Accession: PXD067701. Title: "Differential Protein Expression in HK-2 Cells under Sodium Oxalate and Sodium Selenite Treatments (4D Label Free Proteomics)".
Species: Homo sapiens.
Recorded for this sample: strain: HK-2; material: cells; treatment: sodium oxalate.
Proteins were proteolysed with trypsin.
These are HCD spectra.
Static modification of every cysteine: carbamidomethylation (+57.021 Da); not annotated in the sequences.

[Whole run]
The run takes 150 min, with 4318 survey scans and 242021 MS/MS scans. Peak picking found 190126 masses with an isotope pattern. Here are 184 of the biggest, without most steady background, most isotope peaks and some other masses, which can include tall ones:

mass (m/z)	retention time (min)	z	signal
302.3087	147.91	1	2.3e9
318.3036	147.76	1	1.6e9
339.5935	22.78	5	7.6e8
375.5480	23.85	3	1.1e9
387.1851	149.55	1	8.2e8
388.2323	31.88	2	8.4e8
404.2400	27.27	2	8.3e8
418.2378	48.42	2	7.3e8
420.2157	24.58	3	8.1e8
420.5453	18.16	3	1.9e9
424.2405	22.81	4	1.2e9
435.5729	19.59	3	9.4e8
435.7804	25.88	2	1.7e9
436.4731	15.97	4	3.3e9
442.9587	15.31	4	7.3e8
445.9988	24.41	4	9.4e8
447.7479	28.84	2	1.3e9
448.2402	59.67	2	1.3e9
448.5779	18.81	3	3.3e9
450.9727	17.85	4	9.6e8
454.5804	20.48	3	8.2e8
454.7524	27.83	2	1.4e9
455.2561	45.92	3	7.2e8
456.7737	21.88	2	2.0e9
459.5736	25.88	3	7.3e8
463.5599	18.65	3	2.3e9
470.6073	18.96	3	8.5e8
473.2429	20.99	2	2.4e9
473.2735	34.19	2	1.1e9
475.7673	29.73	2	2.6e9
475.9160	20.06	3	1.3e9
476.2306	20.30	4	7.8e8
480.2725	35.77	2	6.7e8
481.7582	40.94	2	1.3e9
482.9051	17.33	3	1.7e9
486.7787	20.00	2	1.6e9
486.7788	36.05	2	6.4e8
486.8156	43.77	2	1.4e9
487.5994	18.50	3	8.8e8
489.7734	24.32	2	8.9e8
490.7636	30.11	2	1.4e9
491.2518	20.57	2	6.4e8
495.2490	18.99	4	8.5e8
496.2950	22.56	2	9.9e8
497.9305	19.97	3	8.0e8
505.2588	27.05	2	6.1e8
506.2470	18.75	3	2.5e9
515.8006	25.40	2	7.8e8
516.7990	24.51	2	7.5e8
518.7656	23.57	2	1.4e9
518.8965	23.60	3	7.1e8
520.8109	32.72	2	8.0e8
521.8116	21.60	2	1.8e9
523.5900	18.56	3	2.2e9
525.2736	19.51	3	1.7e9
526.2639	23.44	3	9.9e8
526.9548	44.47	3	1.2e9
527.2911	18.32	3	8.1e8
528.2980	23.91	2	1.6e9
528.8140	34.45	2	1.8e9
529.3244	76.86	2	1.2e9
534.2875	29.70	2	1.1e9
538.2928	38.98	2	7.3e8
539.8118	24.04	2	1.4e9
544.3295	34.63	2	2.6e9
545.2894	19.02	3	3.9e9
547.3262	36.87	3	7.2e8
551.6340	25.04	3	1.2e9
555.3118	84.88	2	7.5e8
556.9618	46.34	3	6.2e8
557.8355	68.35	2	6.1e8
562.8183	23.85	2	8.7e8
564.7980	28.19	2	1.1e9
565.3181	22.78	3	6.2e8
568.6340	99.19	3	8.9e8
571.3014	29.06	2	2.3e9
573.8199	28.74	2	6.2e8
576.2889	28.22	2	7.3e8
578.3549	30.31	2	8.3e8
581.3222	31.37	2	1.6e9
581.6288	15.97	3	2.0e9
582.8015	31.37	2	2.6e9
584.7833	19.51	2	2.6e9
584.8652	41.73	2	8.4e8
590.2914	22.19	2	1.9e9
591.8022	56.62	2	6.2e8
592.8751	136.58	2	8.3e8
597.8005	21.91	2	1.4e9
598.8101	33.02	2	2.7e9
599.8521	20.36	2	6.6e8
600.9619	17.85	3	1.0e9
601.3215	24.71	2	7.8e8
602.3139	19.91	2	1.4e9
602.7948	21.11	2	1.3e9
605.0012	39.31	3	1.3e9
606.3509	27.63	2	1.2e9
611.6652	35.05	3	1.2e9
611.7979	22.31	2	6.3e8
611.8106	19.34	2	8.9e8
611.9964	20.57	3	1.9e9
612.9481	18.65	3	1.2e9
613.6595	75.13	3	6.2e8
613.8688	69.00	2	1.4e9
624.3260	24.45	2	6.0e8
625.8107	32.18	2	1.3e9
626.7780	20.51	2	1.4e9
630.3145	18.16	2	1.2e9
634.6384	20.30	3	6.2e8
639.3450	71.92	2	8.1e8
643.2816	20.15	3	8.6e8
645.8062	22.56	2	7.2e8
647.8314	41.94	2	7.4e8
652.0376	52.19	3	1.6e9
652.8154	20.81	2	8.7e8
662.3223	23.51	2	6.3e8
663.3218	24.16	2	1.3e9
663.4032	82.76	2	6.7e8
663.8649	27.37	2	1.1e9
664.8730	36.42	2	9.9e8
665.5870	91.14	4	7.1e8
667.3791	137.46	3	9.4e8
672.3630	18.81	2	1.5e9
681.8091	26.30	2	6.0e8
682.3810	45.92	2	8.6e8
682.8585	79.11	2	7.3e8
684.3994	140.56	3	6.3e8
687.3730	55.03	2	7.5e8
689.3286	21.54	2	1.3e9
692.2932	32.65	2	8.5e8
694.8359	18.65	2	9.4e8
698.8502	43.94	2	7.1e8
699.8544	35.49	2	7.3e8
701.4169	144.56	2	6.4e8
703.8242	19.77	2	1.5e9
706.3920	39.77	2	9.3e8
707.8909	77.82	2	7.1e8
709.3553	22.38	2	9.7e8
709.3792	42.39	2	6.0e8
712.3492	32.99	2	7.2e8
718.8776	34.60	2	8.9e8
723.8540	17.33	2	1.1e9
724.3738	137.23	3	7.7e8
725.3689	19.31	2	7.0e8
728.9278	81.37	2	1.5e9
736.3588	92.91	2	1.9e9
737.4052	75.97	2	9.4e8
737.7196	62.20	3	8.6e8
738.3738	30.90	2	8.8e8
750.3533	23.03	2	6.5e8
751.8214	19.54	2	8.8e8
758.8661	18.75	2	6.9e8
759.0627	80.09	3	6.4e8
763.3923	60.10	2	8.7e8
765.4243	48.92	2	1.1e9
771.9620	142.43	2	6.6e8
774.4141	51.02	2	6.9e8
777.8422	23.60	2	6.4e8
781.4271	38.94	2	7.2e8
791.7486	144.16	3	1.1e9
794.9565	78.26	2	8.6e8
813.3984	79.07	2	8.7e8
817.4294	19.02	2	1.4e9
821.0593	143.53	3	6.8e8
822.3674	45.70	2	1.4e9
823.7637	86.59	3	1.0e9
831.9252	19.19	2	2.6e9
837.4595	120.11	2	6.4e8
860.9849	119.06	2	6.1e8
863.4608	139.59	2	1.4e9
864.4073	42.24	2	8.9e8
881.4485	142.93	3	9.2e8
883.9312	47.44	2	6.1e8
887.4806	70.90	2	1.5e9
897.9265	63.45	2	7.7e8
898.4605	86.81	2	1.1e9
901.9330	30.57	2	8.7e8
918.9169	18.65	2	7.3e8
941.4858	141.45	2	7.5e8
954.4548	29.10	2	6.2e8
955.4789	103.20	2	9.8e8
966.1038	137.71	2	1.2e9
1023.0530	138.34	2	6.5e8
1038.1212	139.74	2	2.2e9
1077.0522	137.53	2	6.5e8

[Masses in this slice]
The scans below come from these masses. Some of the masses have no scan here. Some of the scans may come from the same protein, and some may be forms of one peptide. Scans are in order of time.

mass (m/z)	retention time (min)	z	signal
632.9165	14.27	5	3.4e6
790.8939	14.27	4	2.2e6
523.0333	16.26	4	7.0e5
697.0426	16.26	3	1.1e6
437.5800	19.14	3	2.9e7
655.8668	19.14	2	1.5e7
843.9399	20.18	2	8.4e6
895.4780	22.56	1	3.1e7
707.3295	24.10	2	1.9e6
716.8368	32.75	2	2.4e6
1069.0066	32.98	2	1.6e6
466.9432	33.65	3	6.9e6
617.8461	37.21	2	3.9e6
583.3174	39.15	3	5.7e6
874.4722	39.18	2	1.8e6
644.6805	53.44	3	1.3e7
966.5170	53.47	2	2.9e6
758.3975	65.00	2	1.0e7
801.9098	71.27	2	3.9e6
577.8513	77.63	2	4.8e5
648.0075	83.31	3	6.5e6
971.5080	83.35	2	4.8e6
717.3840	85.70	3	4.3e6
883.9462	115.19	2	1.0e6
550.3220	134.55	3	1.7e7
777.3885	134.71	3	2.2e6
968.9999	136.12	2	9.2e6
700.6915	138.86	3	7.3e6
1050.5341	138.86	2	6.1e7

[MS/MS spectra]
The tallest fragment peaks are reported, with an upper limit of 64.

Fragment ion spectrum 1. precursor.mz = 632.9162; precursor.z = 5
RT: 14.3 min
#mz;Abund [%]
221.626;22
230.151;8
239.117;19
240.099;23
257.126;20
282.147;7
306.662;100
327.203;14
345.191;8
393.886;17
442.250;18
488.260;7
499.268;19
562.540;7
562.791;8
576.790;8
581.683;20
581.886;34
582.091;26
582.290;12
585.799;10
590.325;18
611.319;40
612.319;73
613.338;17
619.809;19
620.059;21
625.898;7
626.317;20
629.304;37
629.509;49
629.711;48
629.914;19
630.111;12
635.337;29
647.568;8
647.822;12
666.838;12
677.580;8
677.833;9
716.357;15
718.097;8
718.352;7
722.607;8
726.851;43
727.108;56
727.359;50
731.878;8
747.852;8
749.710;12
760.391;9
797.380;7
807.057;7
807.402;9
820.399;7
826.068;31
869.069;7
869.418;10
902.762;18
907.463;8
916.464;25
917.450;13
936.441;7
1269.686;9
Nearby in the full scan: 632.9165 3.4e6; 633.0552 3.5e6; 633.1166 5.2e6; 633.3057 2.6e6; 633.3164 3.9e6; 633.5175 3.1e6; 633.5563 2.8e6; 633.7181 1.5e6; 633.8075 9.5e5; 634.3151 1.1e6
Suggested sequence: QQPTTEGGDGETKPSQGPADGSRPEPQRPR [90%]
From: Y-box-binding protein 2 (YBX2, Q9Y2T7)
Fragment assignments: y10^2 (590.33), y10^3 (393.89), y11^2 (647.82), y13^2 (731.88), y13^3 (488.26), y14^2 (760.39), y17^2 (916.46), y17^3 (611.32), y21^3 (749.71), y23^3 (807.06), y24^3 (826.07), y26^3 (902.76), y27^3 (936.44), y28^5 (581.68), b2 (257.13), b26^3 (869.07), y17-18^2 (907.46), b2-18 (239.12), b2-17 (240.10), prec-18^5 (629.30), prec-17^5 (629.51), int TKP (327.20), y28^5 M+1 (581.89), y28^5 M+2 (582.09), y28^5 M+3 (582.29), prec-17^5 M+1 (629.71), prec-17^5 M+2 (629.91), prec-17^5 M+3 (630.11)

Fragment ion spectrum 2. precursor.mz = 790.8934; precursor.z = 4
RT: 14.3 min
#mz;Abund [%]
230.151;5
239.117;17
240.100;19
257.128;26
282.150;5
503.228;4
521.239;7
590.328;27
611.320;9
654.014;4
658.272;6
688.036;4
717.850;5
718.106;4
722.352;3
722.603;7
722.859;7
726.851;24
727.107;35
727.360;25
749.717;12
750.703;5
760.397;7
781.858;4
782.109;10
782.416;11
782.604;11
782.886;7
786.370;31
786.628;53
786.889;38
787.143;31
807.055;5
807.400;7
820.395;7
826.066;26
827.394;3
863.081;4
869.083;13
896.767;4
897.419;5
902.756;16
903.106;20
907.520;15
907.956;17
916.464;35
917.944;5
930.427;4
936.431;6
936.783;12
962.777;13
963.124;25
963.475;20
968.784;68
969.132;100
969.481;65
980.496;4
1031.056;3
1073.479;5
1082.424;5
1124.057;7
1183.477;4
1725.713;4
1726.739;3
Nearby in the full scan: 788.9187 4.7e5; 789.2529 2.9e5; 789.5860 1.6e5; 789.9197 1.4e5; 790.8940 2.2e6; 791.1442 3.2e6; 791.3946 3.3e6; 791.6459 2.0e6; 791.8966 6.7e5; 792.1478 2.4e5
Same neutral mass as scan 1, in a different charge state and at about the same time. Shared peaks include scan 1's y14^2, y17^2, y17^3, y21^3, y23^3, y24^3, y26^3 and y27^3.
Suggested sequence: QQPTTEGGDGETKPSQGPADGSRPEPQRPR [90%]
From: Y-box-binding protein 2 (YBX2, Q9Y2T7)
Fragment assignments: y6 (782.42), y10^2 (590.33), y14^2 (760.40), y17^2 (916.46), y17^3 (611.32), y18^2 (980.50), y18^3 (654.01), y21^2 (1124.06), y21^3 (749.72), y23^3 (807.06), y24^3 (826.07), y25^3 (869.08), y26^3 (902.76), y27^3 (936.43), y28^3 (968.78), y28^4 (726.85), b2 (257.13), y17-17^2 (907.96), b2-18 (239.12), b2-17 (240.10), b11-18 (1082.42), b12-18 (1183.48), prec-18^4 (786.37), prec-17^4 (786.63), int TK (230.15), y28^4 M+1 (727.11), y28^4 M+2 (727.36)

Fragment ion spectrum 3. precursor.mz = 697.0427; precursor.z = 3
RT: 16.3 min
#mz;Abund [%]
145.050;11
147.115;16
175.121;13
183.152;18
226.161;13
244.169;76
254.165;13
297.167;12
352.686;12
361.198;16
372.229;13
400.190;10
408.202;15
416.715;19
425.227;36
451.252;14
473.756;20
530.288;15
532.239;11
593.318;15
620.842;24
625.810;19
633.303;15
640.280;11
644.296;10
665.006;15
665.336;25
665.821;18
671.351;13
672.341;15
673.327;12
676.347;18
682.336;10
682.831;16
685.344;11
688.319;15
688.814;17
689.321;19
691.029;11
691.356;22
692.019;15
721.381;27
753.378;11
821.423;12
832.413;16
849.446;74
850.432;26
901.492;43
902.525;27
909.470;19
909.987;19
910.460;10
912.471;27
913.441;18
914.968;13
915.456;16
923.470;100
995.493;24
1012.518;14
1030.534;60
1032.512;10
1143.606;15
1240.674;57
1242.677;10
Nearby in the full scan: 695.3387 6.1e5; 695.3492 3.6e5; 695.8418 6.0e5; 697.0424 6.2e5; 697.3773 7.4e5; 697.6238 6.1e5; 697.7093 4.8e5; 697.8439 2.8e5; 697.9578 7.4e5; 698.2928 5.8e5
Suggested sequence: RPPNQQQPIEGTDRVEPK [90%]
From: Y-box-binding protein 2 (YBX2, Q9Y2T7)
Fragment assignments: y1 (147.12), y2 (244.17), y8 (901.49), y8^2 (451.25), y9 (1030.53), y10 (1143.61), y11 (1240.67), y11^2 (620.84), b2 (254.17), b5 (593.32), b5^2 (297.17), b6 (721.38), b6^2 (361.20), b7 (849.45), b7^2 (425.23), b8^2 (473.76), b9^2 (530.29), b16^2 (923.47), y9-18 (1012.52), y12-17^2 (676.35), y16-18^2 (909.47), b6-17^2 (352.69), b7-17 (832.41), b7-17^2 (416.72), b12-17^2 (665.34), b15-17^2 (850.43), b16-17^2 (914.97), prec-18^3 (691.03), prec-17^3 (691.36)

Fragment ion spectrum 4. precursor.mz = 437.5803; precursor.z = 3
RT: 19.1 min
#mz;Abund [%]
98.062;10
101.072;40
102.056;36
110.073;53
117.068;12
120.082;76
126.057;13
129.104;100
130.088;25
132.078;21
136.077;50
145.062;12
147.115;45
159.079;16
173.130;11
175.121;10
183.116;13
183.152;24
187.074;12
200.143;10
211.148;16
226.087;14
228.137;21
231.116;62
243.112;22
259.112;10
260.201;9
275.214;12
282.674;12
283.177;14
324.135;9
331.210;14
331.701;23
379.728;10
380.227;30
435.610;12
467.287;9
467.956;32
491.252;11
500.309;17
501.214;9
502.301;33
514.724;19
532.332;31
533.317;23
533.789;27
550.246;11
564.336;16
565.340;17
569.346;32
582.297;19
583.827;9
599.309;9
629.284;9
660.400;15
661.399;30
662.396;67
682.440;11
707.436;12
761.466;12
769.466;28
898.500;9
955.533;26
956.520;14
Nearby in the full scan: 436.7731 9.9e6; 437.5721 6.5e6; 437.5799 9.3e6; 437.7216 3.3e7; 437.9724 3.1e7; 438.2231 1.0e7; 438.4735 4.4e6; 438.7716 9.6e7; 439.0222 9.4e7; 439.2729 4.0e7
Suggested sequence: INQGESITHALK [99%]
From: Adenylyl cyclase-associated protein 1 (CAP1, Q01518)
Fragment assignments: y1 (147.12), y2 (260.20), y5 (569.35), y6 (682.44), y7 (769.47), y8 (898.50), y9 (955.53), b2 (228.14), y1-18 (129.10), y1-17 (130.09), y10-17^2 (533.79), a2 (200.14), Q immonium (101.07), E immonium (102.06), H immonium (110.07)

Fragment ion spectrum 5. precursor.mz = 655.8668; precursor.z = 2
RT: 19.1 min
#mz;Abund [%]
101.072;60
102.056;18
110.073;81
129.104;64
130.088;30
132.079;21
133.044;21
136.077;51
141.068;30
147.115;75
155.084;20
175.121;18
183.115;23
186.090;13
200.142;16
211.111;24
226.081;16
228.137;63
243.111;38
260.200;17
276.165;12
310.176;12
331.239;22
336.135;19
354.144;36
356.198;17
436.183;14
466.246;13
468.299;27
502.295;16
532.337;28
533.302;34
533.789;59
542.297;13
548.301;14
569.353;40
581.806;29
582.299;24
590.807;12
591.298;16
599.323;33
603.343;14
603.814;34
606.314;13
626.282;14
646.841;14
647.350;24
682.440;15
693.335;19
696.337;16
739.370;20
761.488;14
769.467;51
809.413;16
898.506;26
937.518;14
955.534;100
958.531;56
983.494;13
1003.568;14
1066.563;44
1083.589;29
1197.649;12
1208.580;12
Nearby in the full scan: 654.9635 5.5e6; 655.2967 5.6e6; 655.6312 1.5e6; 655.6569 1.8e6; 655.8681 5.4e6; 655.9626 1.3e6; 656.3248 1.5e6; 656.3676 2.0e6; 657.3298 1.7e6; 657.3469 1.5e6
Same neutral mass as scan 4, at another charge and at about the same time. The peaks in common include that scan's b2, y1, y2, y5, y6, y7, y8 and y9.
Suggested sequence: INQGESITHALK [99%]
From: Adenylyl cyclase-associated protein 1 (CAP1, Q01518)
Fragment assignments: y1 (147.12), y2 (260.20), y3 (331.24), y4 (468.30), y5 (569.35), y6 (682.44), y7 (769.47), y8 (898.51), y9 (955.53), y10 (1083.59), y10^2 (542.30), y11 (1197.65), y11^2 (599.32), b2 (228.14), b3 (356.20), y1-18 (129.10), y1-17 (130.09), y9-18 (937.52), y10-17 (1066.56), y10-17^2 (533.79), y11-17^2 (590.81), b2-17 (211.11), a2 (200.14), prec-17^2 (647.35), int QG (186.09), int NQ (243.11), Q immonium (101.07), E immonium (102.06), H immonium (110.07)

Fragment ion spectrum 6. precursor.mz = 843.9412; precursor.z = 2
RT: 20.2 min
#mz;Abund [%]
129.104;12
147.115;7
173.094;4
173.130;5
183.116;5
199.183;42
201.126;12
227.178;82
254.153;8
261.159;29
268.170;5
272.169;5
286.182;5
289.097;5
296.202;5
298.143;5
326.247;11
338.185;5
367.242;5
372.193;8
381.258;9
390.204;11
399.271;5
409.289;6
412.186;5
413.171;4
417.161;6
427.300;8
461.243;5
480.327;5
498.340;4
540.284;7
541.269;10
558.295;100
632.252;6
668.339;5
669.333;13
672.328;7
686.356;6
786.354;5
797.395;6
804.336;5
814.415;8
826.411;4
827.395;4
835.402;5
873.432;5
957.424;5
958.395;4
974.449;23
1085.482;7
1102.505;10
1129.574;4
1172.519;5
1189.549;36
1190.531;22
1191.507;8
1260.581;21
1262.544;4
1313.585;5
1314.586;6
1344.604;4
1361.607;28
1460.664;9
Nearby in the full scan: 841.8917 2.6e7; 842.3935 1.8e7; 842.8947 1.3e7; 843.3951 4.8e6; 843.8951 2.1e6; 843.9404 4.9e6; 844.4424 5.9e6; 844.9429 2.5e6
Suggested sequence: LLVTASQCQQPAENK [99%]
From: Adenylyl cyclase-associated protein 1 (CAP1, Q01518)
Fragment assignments: y1 (147.12), y2 (261.16), y3 (390.20), y4 (461.24), y5 (558.30), y6 (686.36), y7 (814.42), y8 (974.45), y9 (1102.51), y10 (1189.55), y11 (1260.58), b2 (227.18), b3 (326.25), b4 (427.30), b5 (498.34), b10 (1129.57), y1-18 (129.10), y3-18 (372.19), y5-18 (540.28), y5-17 (541.27), y6-18 (668.34), y6-17 (669.33), y7-17 (797.40), y8-17 (957.42), y9-17 (1085.48), y10-17 (1172.52), y12-17 (1344.60), b4-18 (409.29), b5-18 (480.33), a2 (199.18), int TA (173.09), int VT-28 (173.13), int VT-18 (183.12), int VT (201.13), int PAE (298.14), int PAEN (412.19), int QCQ (417.16)

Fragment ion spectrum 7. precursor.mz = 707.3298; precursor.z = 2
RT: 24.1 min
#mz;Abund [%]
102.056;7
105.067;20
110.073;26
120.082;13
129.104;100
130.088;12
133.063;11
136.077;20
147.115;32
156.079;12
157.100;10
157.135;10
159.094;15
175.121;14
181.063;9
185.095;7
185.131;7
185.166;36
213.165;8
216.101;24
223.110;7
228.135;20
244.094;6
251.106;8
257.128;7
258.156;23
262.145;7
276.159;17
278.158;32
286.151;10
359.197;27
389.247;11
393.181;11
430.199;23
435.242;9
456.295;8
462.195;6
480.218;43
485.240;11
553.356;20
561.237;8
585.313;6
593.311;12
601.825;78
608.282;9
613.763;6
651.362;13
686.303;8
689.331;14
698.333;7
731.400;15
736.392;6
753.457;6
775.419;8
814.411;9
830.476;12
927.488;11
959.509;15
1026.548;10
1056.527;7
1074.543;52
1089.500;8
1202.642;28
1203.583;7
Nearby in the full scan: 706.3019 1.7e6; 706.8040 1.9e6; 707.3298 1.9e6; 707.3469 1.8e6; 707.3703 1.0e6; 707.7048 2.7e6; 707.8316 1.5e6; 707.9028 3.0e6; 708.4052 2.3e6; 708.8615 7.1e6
Suggested sequence: unidentified

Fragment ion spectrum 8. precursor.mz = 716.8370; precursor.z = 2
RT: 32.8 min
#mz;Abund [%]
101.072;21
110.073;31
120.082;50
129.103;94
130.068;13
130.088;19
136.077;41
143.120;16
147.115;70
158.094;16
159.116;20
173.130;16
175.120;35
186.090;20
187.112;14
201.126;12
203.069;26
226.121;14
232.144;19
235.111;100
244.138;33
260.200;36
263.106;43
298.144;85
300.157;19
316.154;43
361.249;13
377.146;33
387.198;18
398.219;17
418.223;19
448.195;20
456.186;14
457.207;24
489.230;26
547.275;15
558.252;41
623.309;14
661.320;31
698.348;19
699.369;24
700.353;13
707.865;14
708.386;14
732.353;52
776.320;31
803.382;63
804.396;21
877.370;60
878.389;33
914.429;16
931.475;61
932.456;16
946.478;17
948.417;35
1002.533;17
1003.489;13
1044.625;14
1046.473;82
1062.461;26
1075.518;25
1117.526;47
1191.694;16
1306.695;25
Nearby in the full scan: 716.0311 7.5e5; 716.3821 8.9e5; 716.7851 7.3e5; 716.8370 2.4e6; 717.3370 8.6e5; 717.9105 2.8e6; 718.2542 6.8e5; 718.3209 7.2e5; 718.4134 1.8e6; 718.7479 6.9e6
Suggested sequence: DSLADQAANEWGR [99%]
From: Serum amyloid A-1 protein (SAA1, P0DJI8)
Fragment assignments: y1 (175.12), y2 (232.14), y3 (418.22), y4 (547.28), y5 (661.32), y6 (732.35), y7 (803.38), y9 (1046.47), y10 (1117.53), b2 (203.07), b3 (316.15), b4 (387.20), y1-17 (158.09), y8-17 (914.43), b3-18 (298.14), int LAD (300.16), Q immonium (101.07)

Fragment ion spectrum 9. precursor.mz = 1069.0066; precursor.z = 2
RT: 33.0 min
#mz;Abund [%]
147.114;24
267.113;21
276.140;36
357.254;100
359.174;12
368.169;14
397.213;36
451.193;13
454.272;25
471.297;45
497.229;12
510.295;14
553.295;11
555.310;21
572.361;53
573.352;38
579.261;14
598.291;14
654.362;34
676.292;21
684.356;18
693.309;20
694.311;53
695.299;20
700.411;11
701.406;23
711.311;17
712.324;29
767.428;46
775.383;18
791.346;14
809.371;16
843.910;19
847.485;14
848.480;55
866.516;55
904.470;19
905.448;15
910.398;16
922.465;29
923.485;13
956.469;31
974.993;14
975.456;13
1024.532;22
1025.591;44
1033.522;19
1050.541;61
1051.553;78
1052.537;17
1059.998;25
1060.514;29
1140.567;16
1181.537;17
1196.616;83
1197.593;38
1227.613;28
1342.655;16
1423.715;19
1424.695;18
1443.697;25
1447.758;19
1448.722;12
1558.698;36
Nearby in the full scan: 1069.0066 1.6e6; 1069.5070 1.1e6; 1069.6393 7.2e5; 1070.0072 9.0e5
Suggested sequence: STFDKDTDSAITNCALSYK [99%]
From: Tenascin (TNC, P24821)
Fragment assignments: y1 (147.11), y3 (397.21), y4 (510.30), y8 (956.47), y10 (1140.57), y11 (1227.61), y12 (1342.66), y13 (1443.70), y14 (1558.70), y15^2 (843.91), b4 (451.19), b6 (694.31), b8 (910.40), b11 (1181.54), y9-18 (1051.55), y9-17 (1052.54), b6-18 (676.29), prec-18^2 (1060.00)

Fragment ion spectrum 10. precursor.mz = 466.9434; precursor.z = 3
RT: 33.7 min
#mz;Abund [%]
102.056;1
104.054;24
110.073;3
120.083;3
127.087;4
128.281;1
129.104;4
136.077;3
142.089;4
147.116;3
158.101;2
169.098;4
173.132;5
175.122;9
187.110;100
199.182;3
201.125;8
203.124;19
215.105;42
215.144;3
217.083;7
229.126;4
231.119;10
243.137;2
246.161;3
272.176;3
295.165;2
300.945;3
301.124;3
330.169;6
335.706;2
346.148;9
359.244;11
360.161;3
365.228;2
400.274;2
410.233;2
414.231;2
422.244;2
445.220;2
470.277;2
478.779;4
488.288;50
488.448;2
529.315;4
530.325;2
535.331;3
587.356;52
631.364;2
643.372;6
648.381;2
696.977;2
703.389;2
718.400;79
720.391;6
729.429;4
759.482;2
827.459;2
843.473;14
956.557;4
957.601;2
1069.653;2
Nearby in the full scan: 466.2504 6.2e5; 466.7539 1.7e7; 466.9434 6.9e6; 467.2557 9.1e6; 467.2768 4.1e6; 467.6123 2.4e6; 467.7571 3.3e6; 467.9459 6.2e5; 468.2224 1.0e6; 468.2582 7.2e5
Suggested sequence: LSELALGAASLTPR [65%]; LSLKIEPGTSTPR [10%]; none of these [25%]
From: Sodium-dependent phosphate transport protein 2C (SLC34A3, Q8N130), if the peptide is right
Fragment assignments for the first candidate: y1 (175.12), y2 (272.18), y3^2 (187.11), y10 (956.56), y10^2 (478.78), y11 (1069.65), y11^2 (535.33), y13^2 (643.37), b2 (201.13), b3 (330.17), y10-17^2 (470.28), a2 (173.13), E immonium (102.06)

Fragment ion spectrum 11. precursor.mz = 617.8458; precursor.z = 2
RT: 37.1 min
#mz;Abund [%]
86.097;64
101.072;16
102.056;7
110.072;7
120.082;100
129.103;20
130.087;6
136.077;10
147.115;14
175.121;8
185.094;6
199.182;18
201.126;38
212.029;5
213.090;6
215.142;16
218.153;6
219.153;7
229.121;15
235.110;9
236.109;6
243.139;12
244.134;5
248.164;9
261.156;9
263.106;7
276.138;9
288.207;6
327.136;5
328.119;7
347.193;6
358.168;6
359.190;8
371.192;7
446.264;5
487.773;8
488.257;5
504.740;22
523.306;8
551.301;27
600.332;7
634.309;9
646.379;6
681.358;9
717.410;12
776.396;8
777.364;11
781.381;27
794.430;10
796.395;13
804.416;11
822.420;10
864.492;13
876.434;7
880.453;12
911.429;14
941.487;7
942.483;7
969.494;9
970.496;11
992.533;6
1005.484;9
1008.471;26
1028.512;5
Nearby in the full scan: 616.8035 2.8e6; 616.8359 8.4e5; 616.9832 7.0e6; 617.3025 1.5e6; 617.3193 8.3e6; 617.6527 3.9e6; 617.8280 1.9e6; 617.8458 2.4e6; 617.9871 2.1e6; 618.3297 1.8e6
Suggested sequence: LEQFATVVEAK [99%]
From: Very long-chain specific acyl-CoA dehydrogenase, mitochondrial (ACADVL, P49748)
Fragment assignments: y1 (147.12), y2 (218.15), y3 (347.19), y4 (446.26), y6 (646.38), y7 (717.41), y8 (864.49), y9 (992.53), b2 (243.14), b3 (371.19), y1-18 (129.10), y1-17 (130.09), y2-17 (201.13), y9-18^2 (487.77), y9-17^2 (488.26), a2 (215.14), L/I immonium (86.10), Q immonium (101.07), E immonium (102.06), F immonium (120.08)

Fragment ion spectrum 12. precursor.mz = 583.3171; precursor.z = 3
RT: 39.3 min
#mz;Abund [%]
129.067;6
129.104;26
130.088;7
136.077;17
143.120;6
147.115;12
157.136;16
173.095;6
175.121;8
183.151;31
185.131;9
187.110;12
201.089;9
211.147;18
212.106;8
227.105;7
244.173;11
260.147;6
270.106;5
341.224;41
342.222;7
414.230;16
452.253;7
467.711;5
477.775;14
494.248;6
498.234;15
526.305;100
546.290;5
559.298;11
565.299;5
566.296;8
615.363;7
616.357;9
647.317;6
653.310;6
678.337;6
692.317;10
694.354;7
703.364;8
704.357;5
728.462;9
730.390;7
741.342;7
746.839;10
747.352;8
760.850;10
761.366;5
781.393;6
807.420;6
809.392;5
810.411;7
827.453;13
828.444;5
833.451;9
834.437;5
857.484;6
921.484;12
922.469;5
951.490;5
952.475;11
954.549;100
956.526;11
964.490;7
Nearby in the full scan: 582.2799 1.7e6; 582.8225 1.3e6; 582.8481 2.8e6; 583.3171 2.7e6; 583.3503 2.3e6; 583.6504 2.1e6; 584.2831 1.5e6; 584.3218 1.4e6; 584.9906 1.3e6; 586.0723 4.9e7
Suggested sequence: AGSIVHELNPNFQPPK [99%]
From: Asparagine--tRNA ligase, cytoplasmic (NARS1, O43776)
Fragment assignments: y1 (147.12), y3 (341.22), y5 (616.36), y6 (730.39), y7 (827.45), y7^2 (414.23), b2 (129.07), b6 (565.30), b7 (694.35), b8 (807.42), b9 (921.48), b13^2 (704.36), y1-18 (129.10), y1-17 (130.09), y4-17 (452.25), y7-17 (810.41)

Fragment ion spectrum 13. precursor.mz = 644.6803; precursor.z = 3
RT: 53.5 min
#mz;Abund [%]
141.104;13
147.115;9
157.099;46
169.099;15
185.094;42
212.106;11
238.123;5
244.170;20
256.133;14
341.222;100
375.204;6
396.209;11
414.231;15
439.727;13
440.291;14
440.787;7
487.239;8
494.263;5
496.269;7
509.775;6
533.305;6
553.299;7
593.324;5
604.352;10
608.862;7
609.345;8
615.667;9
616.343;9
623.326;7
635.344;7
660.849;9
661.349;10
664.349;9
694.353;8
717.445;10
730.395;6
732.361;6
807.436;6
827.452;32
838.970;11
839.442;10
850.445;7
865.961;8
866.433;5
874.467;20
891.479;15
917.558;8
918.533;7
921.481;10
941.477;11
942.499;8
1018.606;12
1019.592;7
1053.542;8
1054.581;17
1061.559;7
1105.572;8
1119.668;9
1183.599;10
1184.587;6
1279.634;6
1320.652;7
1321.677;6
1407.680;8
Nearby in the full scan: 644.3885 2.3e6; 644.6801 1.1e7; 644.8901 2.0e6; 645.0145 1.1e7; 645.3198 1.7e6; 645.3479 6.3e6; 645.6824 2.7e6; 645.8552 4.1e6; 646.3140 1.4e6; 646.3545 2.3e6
Relative to scan 12, this peptide measures about 184.09 Da heavier. Shared peaks include that scan's y1, y3, y5, y6, y7 and y7^2. Shifted by that mass: that scan's b9 to 1105.57 (b11 here).
Suggested sequence: SPAGSIVHELNPNFQPPK [99%]
From: Asparagine--tRNA ligase, cytoplasmic (NARS1, O43776)
Fragment assignments: y1 (147.12), y2 (244.17), y3 (341.22), y5 (616.34), y6 (730.40), y7 (827.45), y7^2 (414.23), y8 (941.48), y9 (1054.58), y11^2 (660.85), y16^2 (874.47), y17^3 (615.67), b2 (185.09), b3 (256.13), b8^2 (375.20), b9^2 (439.73), b10^2 (496.27), b11 (1105.57), b11^2 (553.30), b14^2 (732.36), y16-17^2 (865.96), b3-18 (238.12), a2 (157.10), int PA-28 (141.10), int PA (169.10), int NP (212.11), int PNFQ (487.24), y11^2 M+1 (661.35)

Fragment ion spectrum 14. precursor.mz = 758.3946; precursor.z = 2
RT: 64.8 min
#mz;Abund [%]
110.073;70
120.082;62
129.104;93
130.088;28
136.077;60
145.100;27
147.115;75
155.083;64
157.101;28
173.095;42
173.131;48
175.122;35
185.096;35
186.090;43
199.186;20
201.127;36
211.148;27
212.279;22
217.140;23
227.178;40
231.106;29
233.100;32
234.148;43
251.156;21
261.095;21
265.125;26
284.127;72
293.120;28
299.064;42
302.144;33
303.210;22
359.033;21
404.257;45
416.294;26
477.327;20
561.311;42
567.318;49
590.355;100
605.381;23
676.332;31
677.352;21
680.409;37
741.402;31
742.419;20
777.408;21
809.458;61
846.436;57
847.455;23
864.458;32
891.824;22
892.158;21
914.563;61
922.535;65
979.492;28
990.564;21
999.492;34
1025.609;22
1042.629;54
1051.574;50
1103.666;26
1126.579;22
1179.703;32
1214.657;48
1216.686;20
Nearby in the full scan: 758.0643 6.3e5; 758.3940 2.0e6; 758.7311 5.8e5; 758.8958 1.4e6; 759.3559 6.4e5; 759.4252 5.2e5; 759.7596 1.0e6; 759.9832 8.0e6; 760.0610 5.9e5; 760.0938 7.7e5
Suggested sequence: ATEYEIELYGISK [99%]
From: Tenascin (TNC, P24821)
Fragment assignments: y1 (147.12), y2 (234.15), y4 (404.26), y5 (567.32), y6 (680.41), y7 (809.46), y8 (922.54), y9 (1051.57), y10 (1214.66), b2 (173.10), b3 (302.14), y1-18 (129.10), y1-17 (130.09), b2-18 (155.08), b3-18 (284.13), a2 (145.10), Y immonium (136.08)

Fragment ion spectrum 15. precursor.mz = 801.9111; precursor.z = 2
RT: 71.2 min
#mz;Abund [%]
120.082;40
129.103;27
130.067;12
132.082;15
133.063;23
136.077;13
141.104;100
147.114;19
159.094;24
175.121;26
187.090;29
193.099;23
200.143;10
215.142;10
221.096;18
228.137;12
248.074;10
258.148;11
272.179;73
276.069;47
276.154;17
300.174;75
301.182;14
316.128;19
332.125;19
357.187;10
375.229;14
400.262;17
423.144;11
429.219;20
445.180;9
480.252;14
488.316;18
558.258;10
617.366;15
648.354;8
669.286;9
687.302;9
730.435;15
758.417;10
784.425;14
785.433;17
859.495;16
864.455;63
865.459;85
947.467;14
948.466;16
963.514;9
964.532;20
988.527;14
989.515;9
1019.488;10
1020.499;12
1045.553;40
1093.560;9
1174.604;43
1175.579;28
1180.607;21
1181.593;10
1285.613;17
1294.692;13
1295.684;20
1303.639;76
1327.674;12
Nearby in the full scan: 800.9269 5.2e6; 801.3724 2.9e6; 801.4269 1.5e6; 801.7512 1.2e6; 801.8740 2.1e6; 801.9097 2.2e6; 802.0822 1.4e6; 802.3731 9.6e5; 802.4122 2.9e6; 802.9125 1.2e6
Suggested sequence: LWEEGEELELVEK [99%]
From: Urokinase plasminogen activator surface receptor (PLAUR, Q03405)
Fragment assignments: y1 (147.11), y2 (276.15), y3 (375.23), y4 (488.32), y5 (617.37), y6 (730.44), y7 (859.50), y8 (988.53), y9 (1045.55), y10 (1174.60), y11 (1303.64), b2 (300.17), b3 (429.22), b4 (558.26), b11 (1327.67), y1-18 (129.10), y2-18 (258.15), y11-18 (1285.61), a2 (272.18), W immonium (159.09)

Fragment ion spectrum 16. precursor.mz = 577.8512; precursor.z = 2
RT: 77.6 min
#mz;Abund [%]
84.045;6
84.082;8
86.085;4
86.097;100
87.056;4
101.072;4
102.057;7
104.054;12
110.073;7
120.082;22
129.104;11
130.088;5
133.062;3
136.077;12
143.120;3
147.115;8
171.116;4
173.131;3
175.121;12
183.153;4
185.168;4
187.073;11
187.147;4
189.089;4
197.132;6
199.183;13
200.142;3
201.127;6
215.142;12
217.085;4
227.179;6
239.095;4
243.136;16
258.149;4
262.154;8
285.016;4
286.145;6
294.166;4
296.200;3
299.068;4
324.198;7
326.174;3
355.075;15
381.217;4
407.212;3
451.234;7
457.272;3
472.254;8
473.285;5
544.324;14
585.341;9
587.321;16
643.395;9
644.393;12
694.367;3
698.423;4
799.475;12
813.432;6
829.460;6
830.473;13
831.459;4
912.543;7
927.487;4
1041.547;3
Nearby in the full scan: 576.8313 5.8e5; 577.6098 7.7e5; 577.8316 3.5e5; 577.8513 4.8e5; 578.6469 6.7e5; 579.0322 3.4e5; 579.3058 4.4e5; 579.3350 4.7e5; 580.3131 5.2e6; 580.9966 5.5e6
Suggested sequence: LEITLLAPER [90%]
From: Tenascin (TNC, P24821)
Fragment assignments: y1 (175.12), y4 (472.25), y5 (585.34), y6 (698.42), y7 (799.48), b2 (243.14), b4 (457.27), a2 (215.14), E-18 immonium (84.05), L/I immonium (86.10), E immonium (102.06)

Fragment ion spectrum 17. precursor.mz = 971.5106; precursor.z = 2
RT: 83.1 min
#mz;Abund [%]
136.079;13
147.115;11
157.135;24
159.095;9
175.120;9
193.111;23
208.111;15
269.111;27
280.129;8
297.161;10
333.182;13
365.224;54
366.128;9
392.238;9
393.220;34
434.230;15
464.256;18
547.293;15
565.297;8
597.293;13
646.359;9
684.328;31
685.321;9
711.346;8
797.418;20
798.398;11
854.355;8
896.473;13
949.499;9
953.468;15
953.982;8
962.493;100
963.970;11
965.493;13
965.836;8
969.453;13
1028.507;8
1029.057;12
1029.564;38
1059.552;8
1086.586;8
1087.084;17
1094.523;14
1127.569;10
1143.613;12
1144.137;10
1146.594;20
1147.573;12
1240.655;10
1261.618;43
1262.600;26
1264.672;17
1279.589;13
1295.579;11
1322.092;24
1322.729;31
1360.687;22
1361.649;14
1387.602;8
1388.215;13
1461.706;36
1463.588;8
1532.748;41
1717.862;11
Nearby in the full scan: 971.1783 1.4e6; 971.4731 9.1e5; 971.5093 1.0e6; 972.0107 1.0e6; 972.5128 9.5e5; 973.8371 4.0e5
Suggested sequence: QPAIATVDSYVISYTGEK [99%]
From: Tenascin (TNC, P24821)
Fragment assignments: y1 (147.12), y3 (333.18), y4 (434.23), y5 (597.29), y6 (684.33), y7 (797.42), y8 (896.47), y9 (1059.55), y10 (1146.59), y11 (1261.62), y12 (1360.69), y13 (1461.71), y14 (1532.75), b3 (297.16), b2-18 (208.11), b3-17 (280.13), b4-18 (392.24), b4-17 (393.22), b5-17 (464.26), b6-17 (565.30), b10-18 (1028.51), b11-18 (1127.57), b12-18 (1240.66), prec-18^2 (962.49), Y immonium (136.08)

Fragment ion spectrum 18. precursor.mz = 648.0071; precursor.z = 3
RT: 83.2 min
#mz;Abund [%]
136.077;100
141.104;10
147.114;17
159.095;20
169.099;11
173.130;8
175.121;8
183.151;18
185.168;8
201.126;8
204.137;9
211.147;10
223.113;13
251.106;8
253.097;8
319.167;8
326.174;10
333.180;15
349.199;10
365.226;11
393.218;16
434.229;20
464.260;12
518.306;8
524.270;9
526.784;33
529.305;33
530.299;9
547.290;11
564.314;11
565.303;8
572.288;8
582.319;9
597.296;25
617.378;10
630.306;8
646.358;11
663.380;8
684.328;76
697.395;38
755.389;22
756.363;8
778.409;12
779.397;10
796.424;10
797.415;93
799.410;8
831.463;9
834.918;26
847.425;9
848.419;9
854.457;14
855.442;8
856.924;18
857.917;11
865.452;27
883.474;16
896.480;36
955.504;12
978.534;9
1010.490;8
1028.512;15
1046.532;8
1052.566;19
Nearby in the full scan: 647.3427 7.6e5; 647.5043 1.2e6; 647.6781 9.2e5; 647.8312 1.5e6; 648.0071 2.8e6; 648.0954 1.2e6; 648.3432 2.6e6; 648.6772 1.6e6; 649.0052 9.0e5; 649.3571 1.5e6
Same neutral mass as scan 17, at another charge and at about the same time. The peaks in common include scan 17's y1, y3, y4, y5, y6, y7 and y8.
Suggested sequence: QPAIATVDSYVISYTGEK [99%]
From: Tenascin (TNC, P24821)
Fragment assignments: y1 (147.11), y3 (333.18), y4 (434.23), y5 (597.30), y6 (684.33), y7 (797.42), y8 (896.48), b8 (796.42), b9 (883.47), b10 (1046.53), b4-17 (393.22), b5-17 (464.26), b6-18 (564.31), b6-17 (565.30), b7-18 (663.38), b8-18 (778.41), b8-17 (779.40), b9-18 (865.45), b10-18 (1028.51), int PA-28 (141.10), int PA (169.10), int TV-28 (173.13), int TV (201.13), int SY (251.11), Y immonium (136.08)

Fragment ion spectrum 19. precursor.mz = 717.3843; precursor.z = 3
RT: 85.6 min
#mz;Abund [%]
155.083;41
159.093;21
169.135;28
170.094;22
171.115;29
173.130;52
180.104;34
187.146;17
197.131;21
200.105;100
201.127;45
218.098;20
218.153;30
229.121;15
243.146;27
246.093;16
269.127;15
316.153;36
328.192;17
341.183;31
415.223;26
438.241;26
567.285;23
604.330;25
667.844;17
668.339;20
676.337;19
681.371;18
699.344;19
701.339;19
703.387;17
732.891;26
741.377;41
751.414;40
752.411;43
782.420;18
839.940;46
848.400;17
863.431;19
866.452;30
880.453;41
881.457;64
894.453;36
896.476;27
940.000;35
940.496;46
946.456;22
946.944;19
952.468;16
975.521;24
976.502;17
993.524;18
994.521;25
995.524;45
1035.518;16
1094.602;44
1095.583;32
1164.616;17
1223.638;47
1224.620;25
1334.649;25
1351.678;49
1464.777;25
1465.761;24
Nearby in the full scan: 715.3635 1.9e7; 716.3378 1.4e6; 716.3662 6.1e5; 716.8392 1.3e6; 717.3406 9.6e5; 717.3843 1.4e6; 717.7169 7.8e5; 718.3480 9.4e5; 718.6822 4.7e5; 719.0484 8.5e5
Suggested sequence: AGAASLDVIQEVEYVKEEAK isolated at M+1 [90%]
Fragment assignments: y2 (218.15), y5 (604.33), y6 (703.39), y7 (866.45), y8 (995.52), y9 (1094.60), y10 (1223.64), y11 (1351.68), y11^2 (676.34), y12 (1464.78), y12^2 (732.89), y13^2 (782.42), y14^2 (839.94), y15^2 (896.48), y16^2 (940.00), y17^2 (975.52), b3 (200.11), y2-17 (201.13), y11-17 (1334.65), y11-17^2 (667.84), int SLD (316.15), int LDV (328.19), int SLDV (415.22), y16^2 M+1 (940.50)

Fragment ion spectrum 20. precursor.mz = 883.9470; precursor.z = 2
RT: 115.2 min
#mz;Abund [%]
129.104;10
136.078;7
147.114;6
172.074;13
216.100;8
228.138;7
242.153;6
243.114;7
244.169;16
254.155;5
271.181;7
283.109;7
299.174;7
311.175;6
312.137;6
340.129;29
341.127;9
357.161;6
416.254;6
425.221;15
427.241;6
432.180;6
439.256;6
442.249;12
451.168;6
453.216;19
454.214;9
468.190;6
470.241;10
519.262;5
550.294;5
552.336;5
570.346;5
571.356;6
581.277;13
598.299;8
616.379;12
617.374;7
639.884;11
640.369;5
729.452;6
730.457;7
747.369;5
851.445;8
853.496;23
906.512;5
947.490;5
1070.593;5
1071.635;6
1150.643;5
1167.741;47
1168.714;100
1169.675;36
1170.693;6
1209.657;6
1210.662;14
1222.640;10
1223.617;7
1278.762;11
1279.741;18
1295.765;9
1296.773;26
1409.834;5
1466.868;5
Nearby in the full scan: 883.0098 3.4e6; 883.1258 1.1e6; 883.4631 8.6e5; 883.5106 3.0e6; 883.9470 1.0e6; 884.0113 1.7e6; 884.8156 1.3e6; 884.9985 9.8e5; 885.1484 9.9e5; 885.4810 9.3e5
Suggested sequence: NTTDIFQTVDLWEGK [75%]; none of these [25%]
From: Transgelin-2 (TAGLN2, P37802), if the peptide is right
Fragment assignments: y1 (147.11), y4 (519.26), y6 (747.37), y8 (947.49), y10 (1222.64), b2 (216.10), b4 (432.18), y1-18 (129.10)

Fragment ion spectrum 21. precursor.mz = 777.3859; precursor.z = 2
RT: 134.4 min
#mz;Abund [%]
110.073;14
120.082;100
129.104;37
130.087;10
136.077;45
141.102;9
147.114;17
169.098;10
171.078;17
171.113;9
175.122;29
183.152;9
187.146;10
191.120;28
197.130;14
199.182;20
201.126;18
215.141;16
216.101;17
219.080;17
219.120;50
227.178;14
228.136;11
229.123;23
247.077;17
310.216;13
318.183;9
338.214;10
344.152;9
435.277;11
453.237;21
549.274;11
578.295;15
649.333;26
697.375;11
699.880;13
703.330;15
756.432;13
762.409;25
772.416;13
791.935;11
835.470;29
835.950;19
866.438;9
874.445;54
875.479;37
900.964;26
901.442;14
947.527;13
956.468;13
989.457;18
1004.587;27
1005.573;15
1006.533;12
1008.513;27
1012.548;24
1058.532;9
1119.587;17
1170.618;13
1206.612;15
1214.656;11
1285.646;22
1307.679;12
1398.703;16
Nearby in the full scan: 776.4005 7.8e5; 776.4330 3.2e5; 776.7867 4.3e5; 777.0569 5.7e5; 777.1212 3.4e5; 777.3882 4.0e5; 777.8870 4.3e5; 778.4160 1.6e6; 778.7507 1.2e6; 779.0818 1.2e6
Suggested sequence: DMTSDGGGWIVFLR [70%]; none of these [30%]
From: Tenascin (TNC, P24821), if the peptide is right
Fragment assignments: y1 (175.12), y3 (435.28), y9 (1004.59), y10 (1119.59), y11 (1206.61), y12 (1307.68), b2 (247.08), a2 (219.08), F immonium (120.08)

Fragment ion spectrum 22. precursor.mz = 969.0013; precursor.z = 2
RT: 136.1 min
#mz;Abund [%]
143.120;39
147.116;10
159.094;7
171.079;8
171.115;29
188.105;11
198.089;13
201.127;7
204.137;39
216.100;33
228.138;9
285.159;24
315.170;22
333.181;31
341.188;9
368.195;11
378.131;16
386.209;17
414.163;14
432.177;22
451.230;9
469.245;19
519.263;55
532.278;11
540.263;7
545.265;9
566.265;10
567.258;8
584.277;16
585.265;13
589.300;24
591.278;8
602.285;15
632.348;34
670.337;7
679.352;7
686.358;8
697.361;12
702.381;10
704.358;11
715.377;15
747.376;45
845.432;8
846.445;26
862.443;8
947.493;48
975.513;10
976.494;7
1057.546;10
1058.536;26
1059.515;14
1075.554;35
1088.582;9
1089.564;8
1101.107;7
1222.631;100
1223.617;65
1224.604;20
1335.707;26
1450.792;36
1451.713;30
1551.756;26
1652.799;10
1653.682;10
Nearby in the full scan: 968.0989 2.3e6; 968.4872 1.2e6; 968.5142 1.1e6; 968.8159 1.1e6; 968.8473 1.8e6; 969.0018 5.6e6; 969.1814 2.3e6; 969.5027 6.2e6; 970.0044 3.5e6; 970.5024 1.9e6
Suggested sequence: GINTTDIFQTVDLWEGK [99%]
From: Transgelin-2 (TAGLN2, P37802)
Fragment assignments: y1 (147.12), y2 (204.14), y3 (333.18), y4 (519.26), y5 (632.35), y6 (747.38), y7 (846.45), y8 (947.49), y9 (1075.55), y10 (1222.63), y11 (1335.71), b2 (171.12), b3 (285.16), b4 (386.21), b6 (602.29), b7 (715.38), b8 (862.44), y3-18 (315.17), y9-18 (1057.55), y9-17 (1058.54), b4-18 (368.20), b5-18 (469.25), b6-18 (584.28), b6-17 (585.27), b7-18 (697.36), a2 (143.12), int NT-28 (188.11), int NT-18 (198.09), int TV (201.13), int NT (216.10), int IN (228.14), int NTTD (432.18), W immonium (159.09)

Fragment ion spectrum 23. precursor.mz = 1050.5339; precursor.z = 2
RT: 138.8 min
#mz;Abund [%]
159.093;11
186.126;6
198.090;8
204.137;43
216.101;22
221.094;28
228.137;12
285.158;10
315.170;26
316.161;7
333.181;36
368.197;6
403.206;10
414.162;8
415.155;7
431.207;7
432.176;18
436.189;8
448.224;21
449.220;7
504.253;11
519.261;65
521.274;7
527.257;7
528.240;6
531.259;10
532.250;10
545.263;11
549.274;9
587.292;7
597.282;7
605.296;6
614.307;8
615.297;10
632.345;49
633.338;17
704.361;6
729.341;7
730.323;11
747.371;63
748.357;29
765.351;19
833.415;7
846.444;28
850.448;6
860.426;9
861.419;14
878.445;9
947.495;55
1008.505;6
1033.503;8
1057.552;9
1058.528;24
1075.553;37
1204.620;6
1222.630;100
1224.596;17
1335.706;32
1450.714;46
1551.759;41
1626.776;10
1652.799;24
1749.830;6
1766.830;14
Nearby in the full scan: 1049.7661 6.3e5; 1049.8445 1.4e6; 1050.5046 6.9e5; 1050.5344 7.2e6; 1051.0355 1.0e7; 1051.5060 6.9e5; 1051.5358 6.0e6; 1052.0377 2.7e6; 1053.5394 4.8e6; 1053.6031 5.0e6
Against scan 22, the neutral mass is about 163.07 Da heavier. Recurring here: scan 22's y4, y5, y6, y7, y8, y9, y10 and y11. Shifted by that mass: scan 22's b3 to 448.22 (b4 here), b4 to 549.27 (b5 here), b6 to 765.35 (b7 here), b7 to 878.45 (b8 here).
Suggested sequence: YGINTTDIFQTVDLWEGK [99%]
From: Transgelin-2 (TAGLN2, P37802)
Fragment assignments: y2 (204.14), y3 (333.18), y4 (519.26), y5 (632.35), y6 (747.37), y7 (846.44), y8 (947.50), y9 (1075.55), y10 (1222.63), y11 (1335.71), b2 (221.09), b4 (448.22), b5 (549.27), b7 (765.35), b8 (878.45), y2-18 (186.13), y3-18 (315.17), y9-18 (1057.55), y9-17 (1058.53), y10-18 (1204.62), b5-18 (531.26), b5-17 (532.25), b8-18 (860.43), a5 (521.27), int NT-18 (198.09), int NT (216.10), int IN (228.14), int GIN (285.16), int NTTD (432.18), int DIFQ (504.25), W immonium (159.09)

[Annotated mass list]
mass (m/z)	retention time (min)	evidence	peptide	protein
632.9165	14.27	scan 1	QQPTTEGGDGETKPSQGPADGSRPEPQRPR	YBX2
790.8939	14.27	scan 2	QQPTTEGGDGETKPSQGPADGSRPEPQRPR	YBX2
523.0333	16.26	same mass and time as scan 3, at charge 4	RPPNQQQPIEGTDRVEPK	YBX2
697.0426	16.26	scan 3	RPPNQQQPIEGTDRVEPK	YBX2
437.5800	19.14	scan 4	INQGESITHALK	CAP1
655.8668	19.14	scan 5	INQGESITHALK	CAP1
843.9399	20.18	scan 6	LLVTASQCQQPAENK	CAP1
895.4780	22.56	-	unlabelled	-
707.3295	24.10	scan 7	unlabelled	-
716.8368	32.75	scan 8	DSLADQAANEWGR	SAA1
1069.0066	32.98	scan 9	STFDKDTDSAITNCALSYK	TNC
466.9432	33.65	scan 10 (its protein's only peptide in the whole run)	LSELALGAASLTPR (uncertain)	SLC34A3, if the peptide is right (rests on one peptide)
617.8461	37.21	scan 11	LEQFATVVEAK	ACADVL
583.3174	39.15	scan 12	AGSIVHELNPNFQPPK	NARS1
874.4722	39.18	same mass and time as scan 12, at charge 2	AGSIVHELNPNFQPPK	NARS1
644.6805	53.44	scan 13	SPAGSIVHELNPNFQPPK	NARS1
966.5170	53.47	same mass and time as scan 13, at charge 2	SPAGSIVHELNPNFQPPK	NARS1
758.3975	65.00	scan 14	ATEYEIELYGISK	TNC
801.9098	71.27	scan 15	LWEEGEELELVEK	PLAUR
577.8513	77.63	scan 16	LEITLLAPER	TNC
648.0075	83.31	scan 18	QPAIATVDSYVISYTGEK	TNC
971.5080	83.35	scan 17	QPAIATVDSYVISYTGEK	TNC
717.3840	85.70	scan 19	AGAASLDVIQEVEYVKEEAK isolated at M+1	-
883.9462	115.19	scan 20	NTTDIFQTVDLWEGK (uncertain)	TAGLN2, if the peptide is right
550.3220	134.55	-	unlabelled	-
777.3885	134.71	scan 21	DMTSDGGGWIVFLR (uncertain)	TNC, if the peptide is right
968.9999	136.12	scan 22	GINTTDIFQTVDLWEGK	TAGLN2
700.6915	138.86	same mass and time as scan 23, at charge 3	YGINTTDIFQTVDLWEGK	TAGLN2
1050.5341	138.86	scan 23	YGINTTDIFQTVDLWEGK	TAGLN2

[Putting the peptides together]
- Scans 1, 2 and 3: 2 peptides of Y-box-binding protein 2 (YBX2, Q9Y2T7). These scans cover residues 239-256 and 291-320 of its 364 residues.
- Scans 4, 5 and 6: 2 peptides of Adenylyl cyclase-associated protein 1 (CAP1, Q01518). These scans cover residues 86-100 and 261-272 of its 475 residues.
- Scans 9, 14, 16, 17 and 18: 4 peptides of Tenascin (TNC, P24821). These scans cover residues 1664-1673, 1683-1695, 1820-1837 and 2123-2141 of its 2201 residues. Scan 21 may belong here too.
- Scans 12 and 13: 2 peptides of Asparagine--tRNA ligase, cytoplasmic (NARS1, O43776). These scans cover residues 368-385 of its 548 residues.
- Scans 22 and 23: 2 peptides of Transgelin-2 (TAGLN2, P37802). These scans cover residues 103-120 of its 199 residues. Scan 20 may belong here too.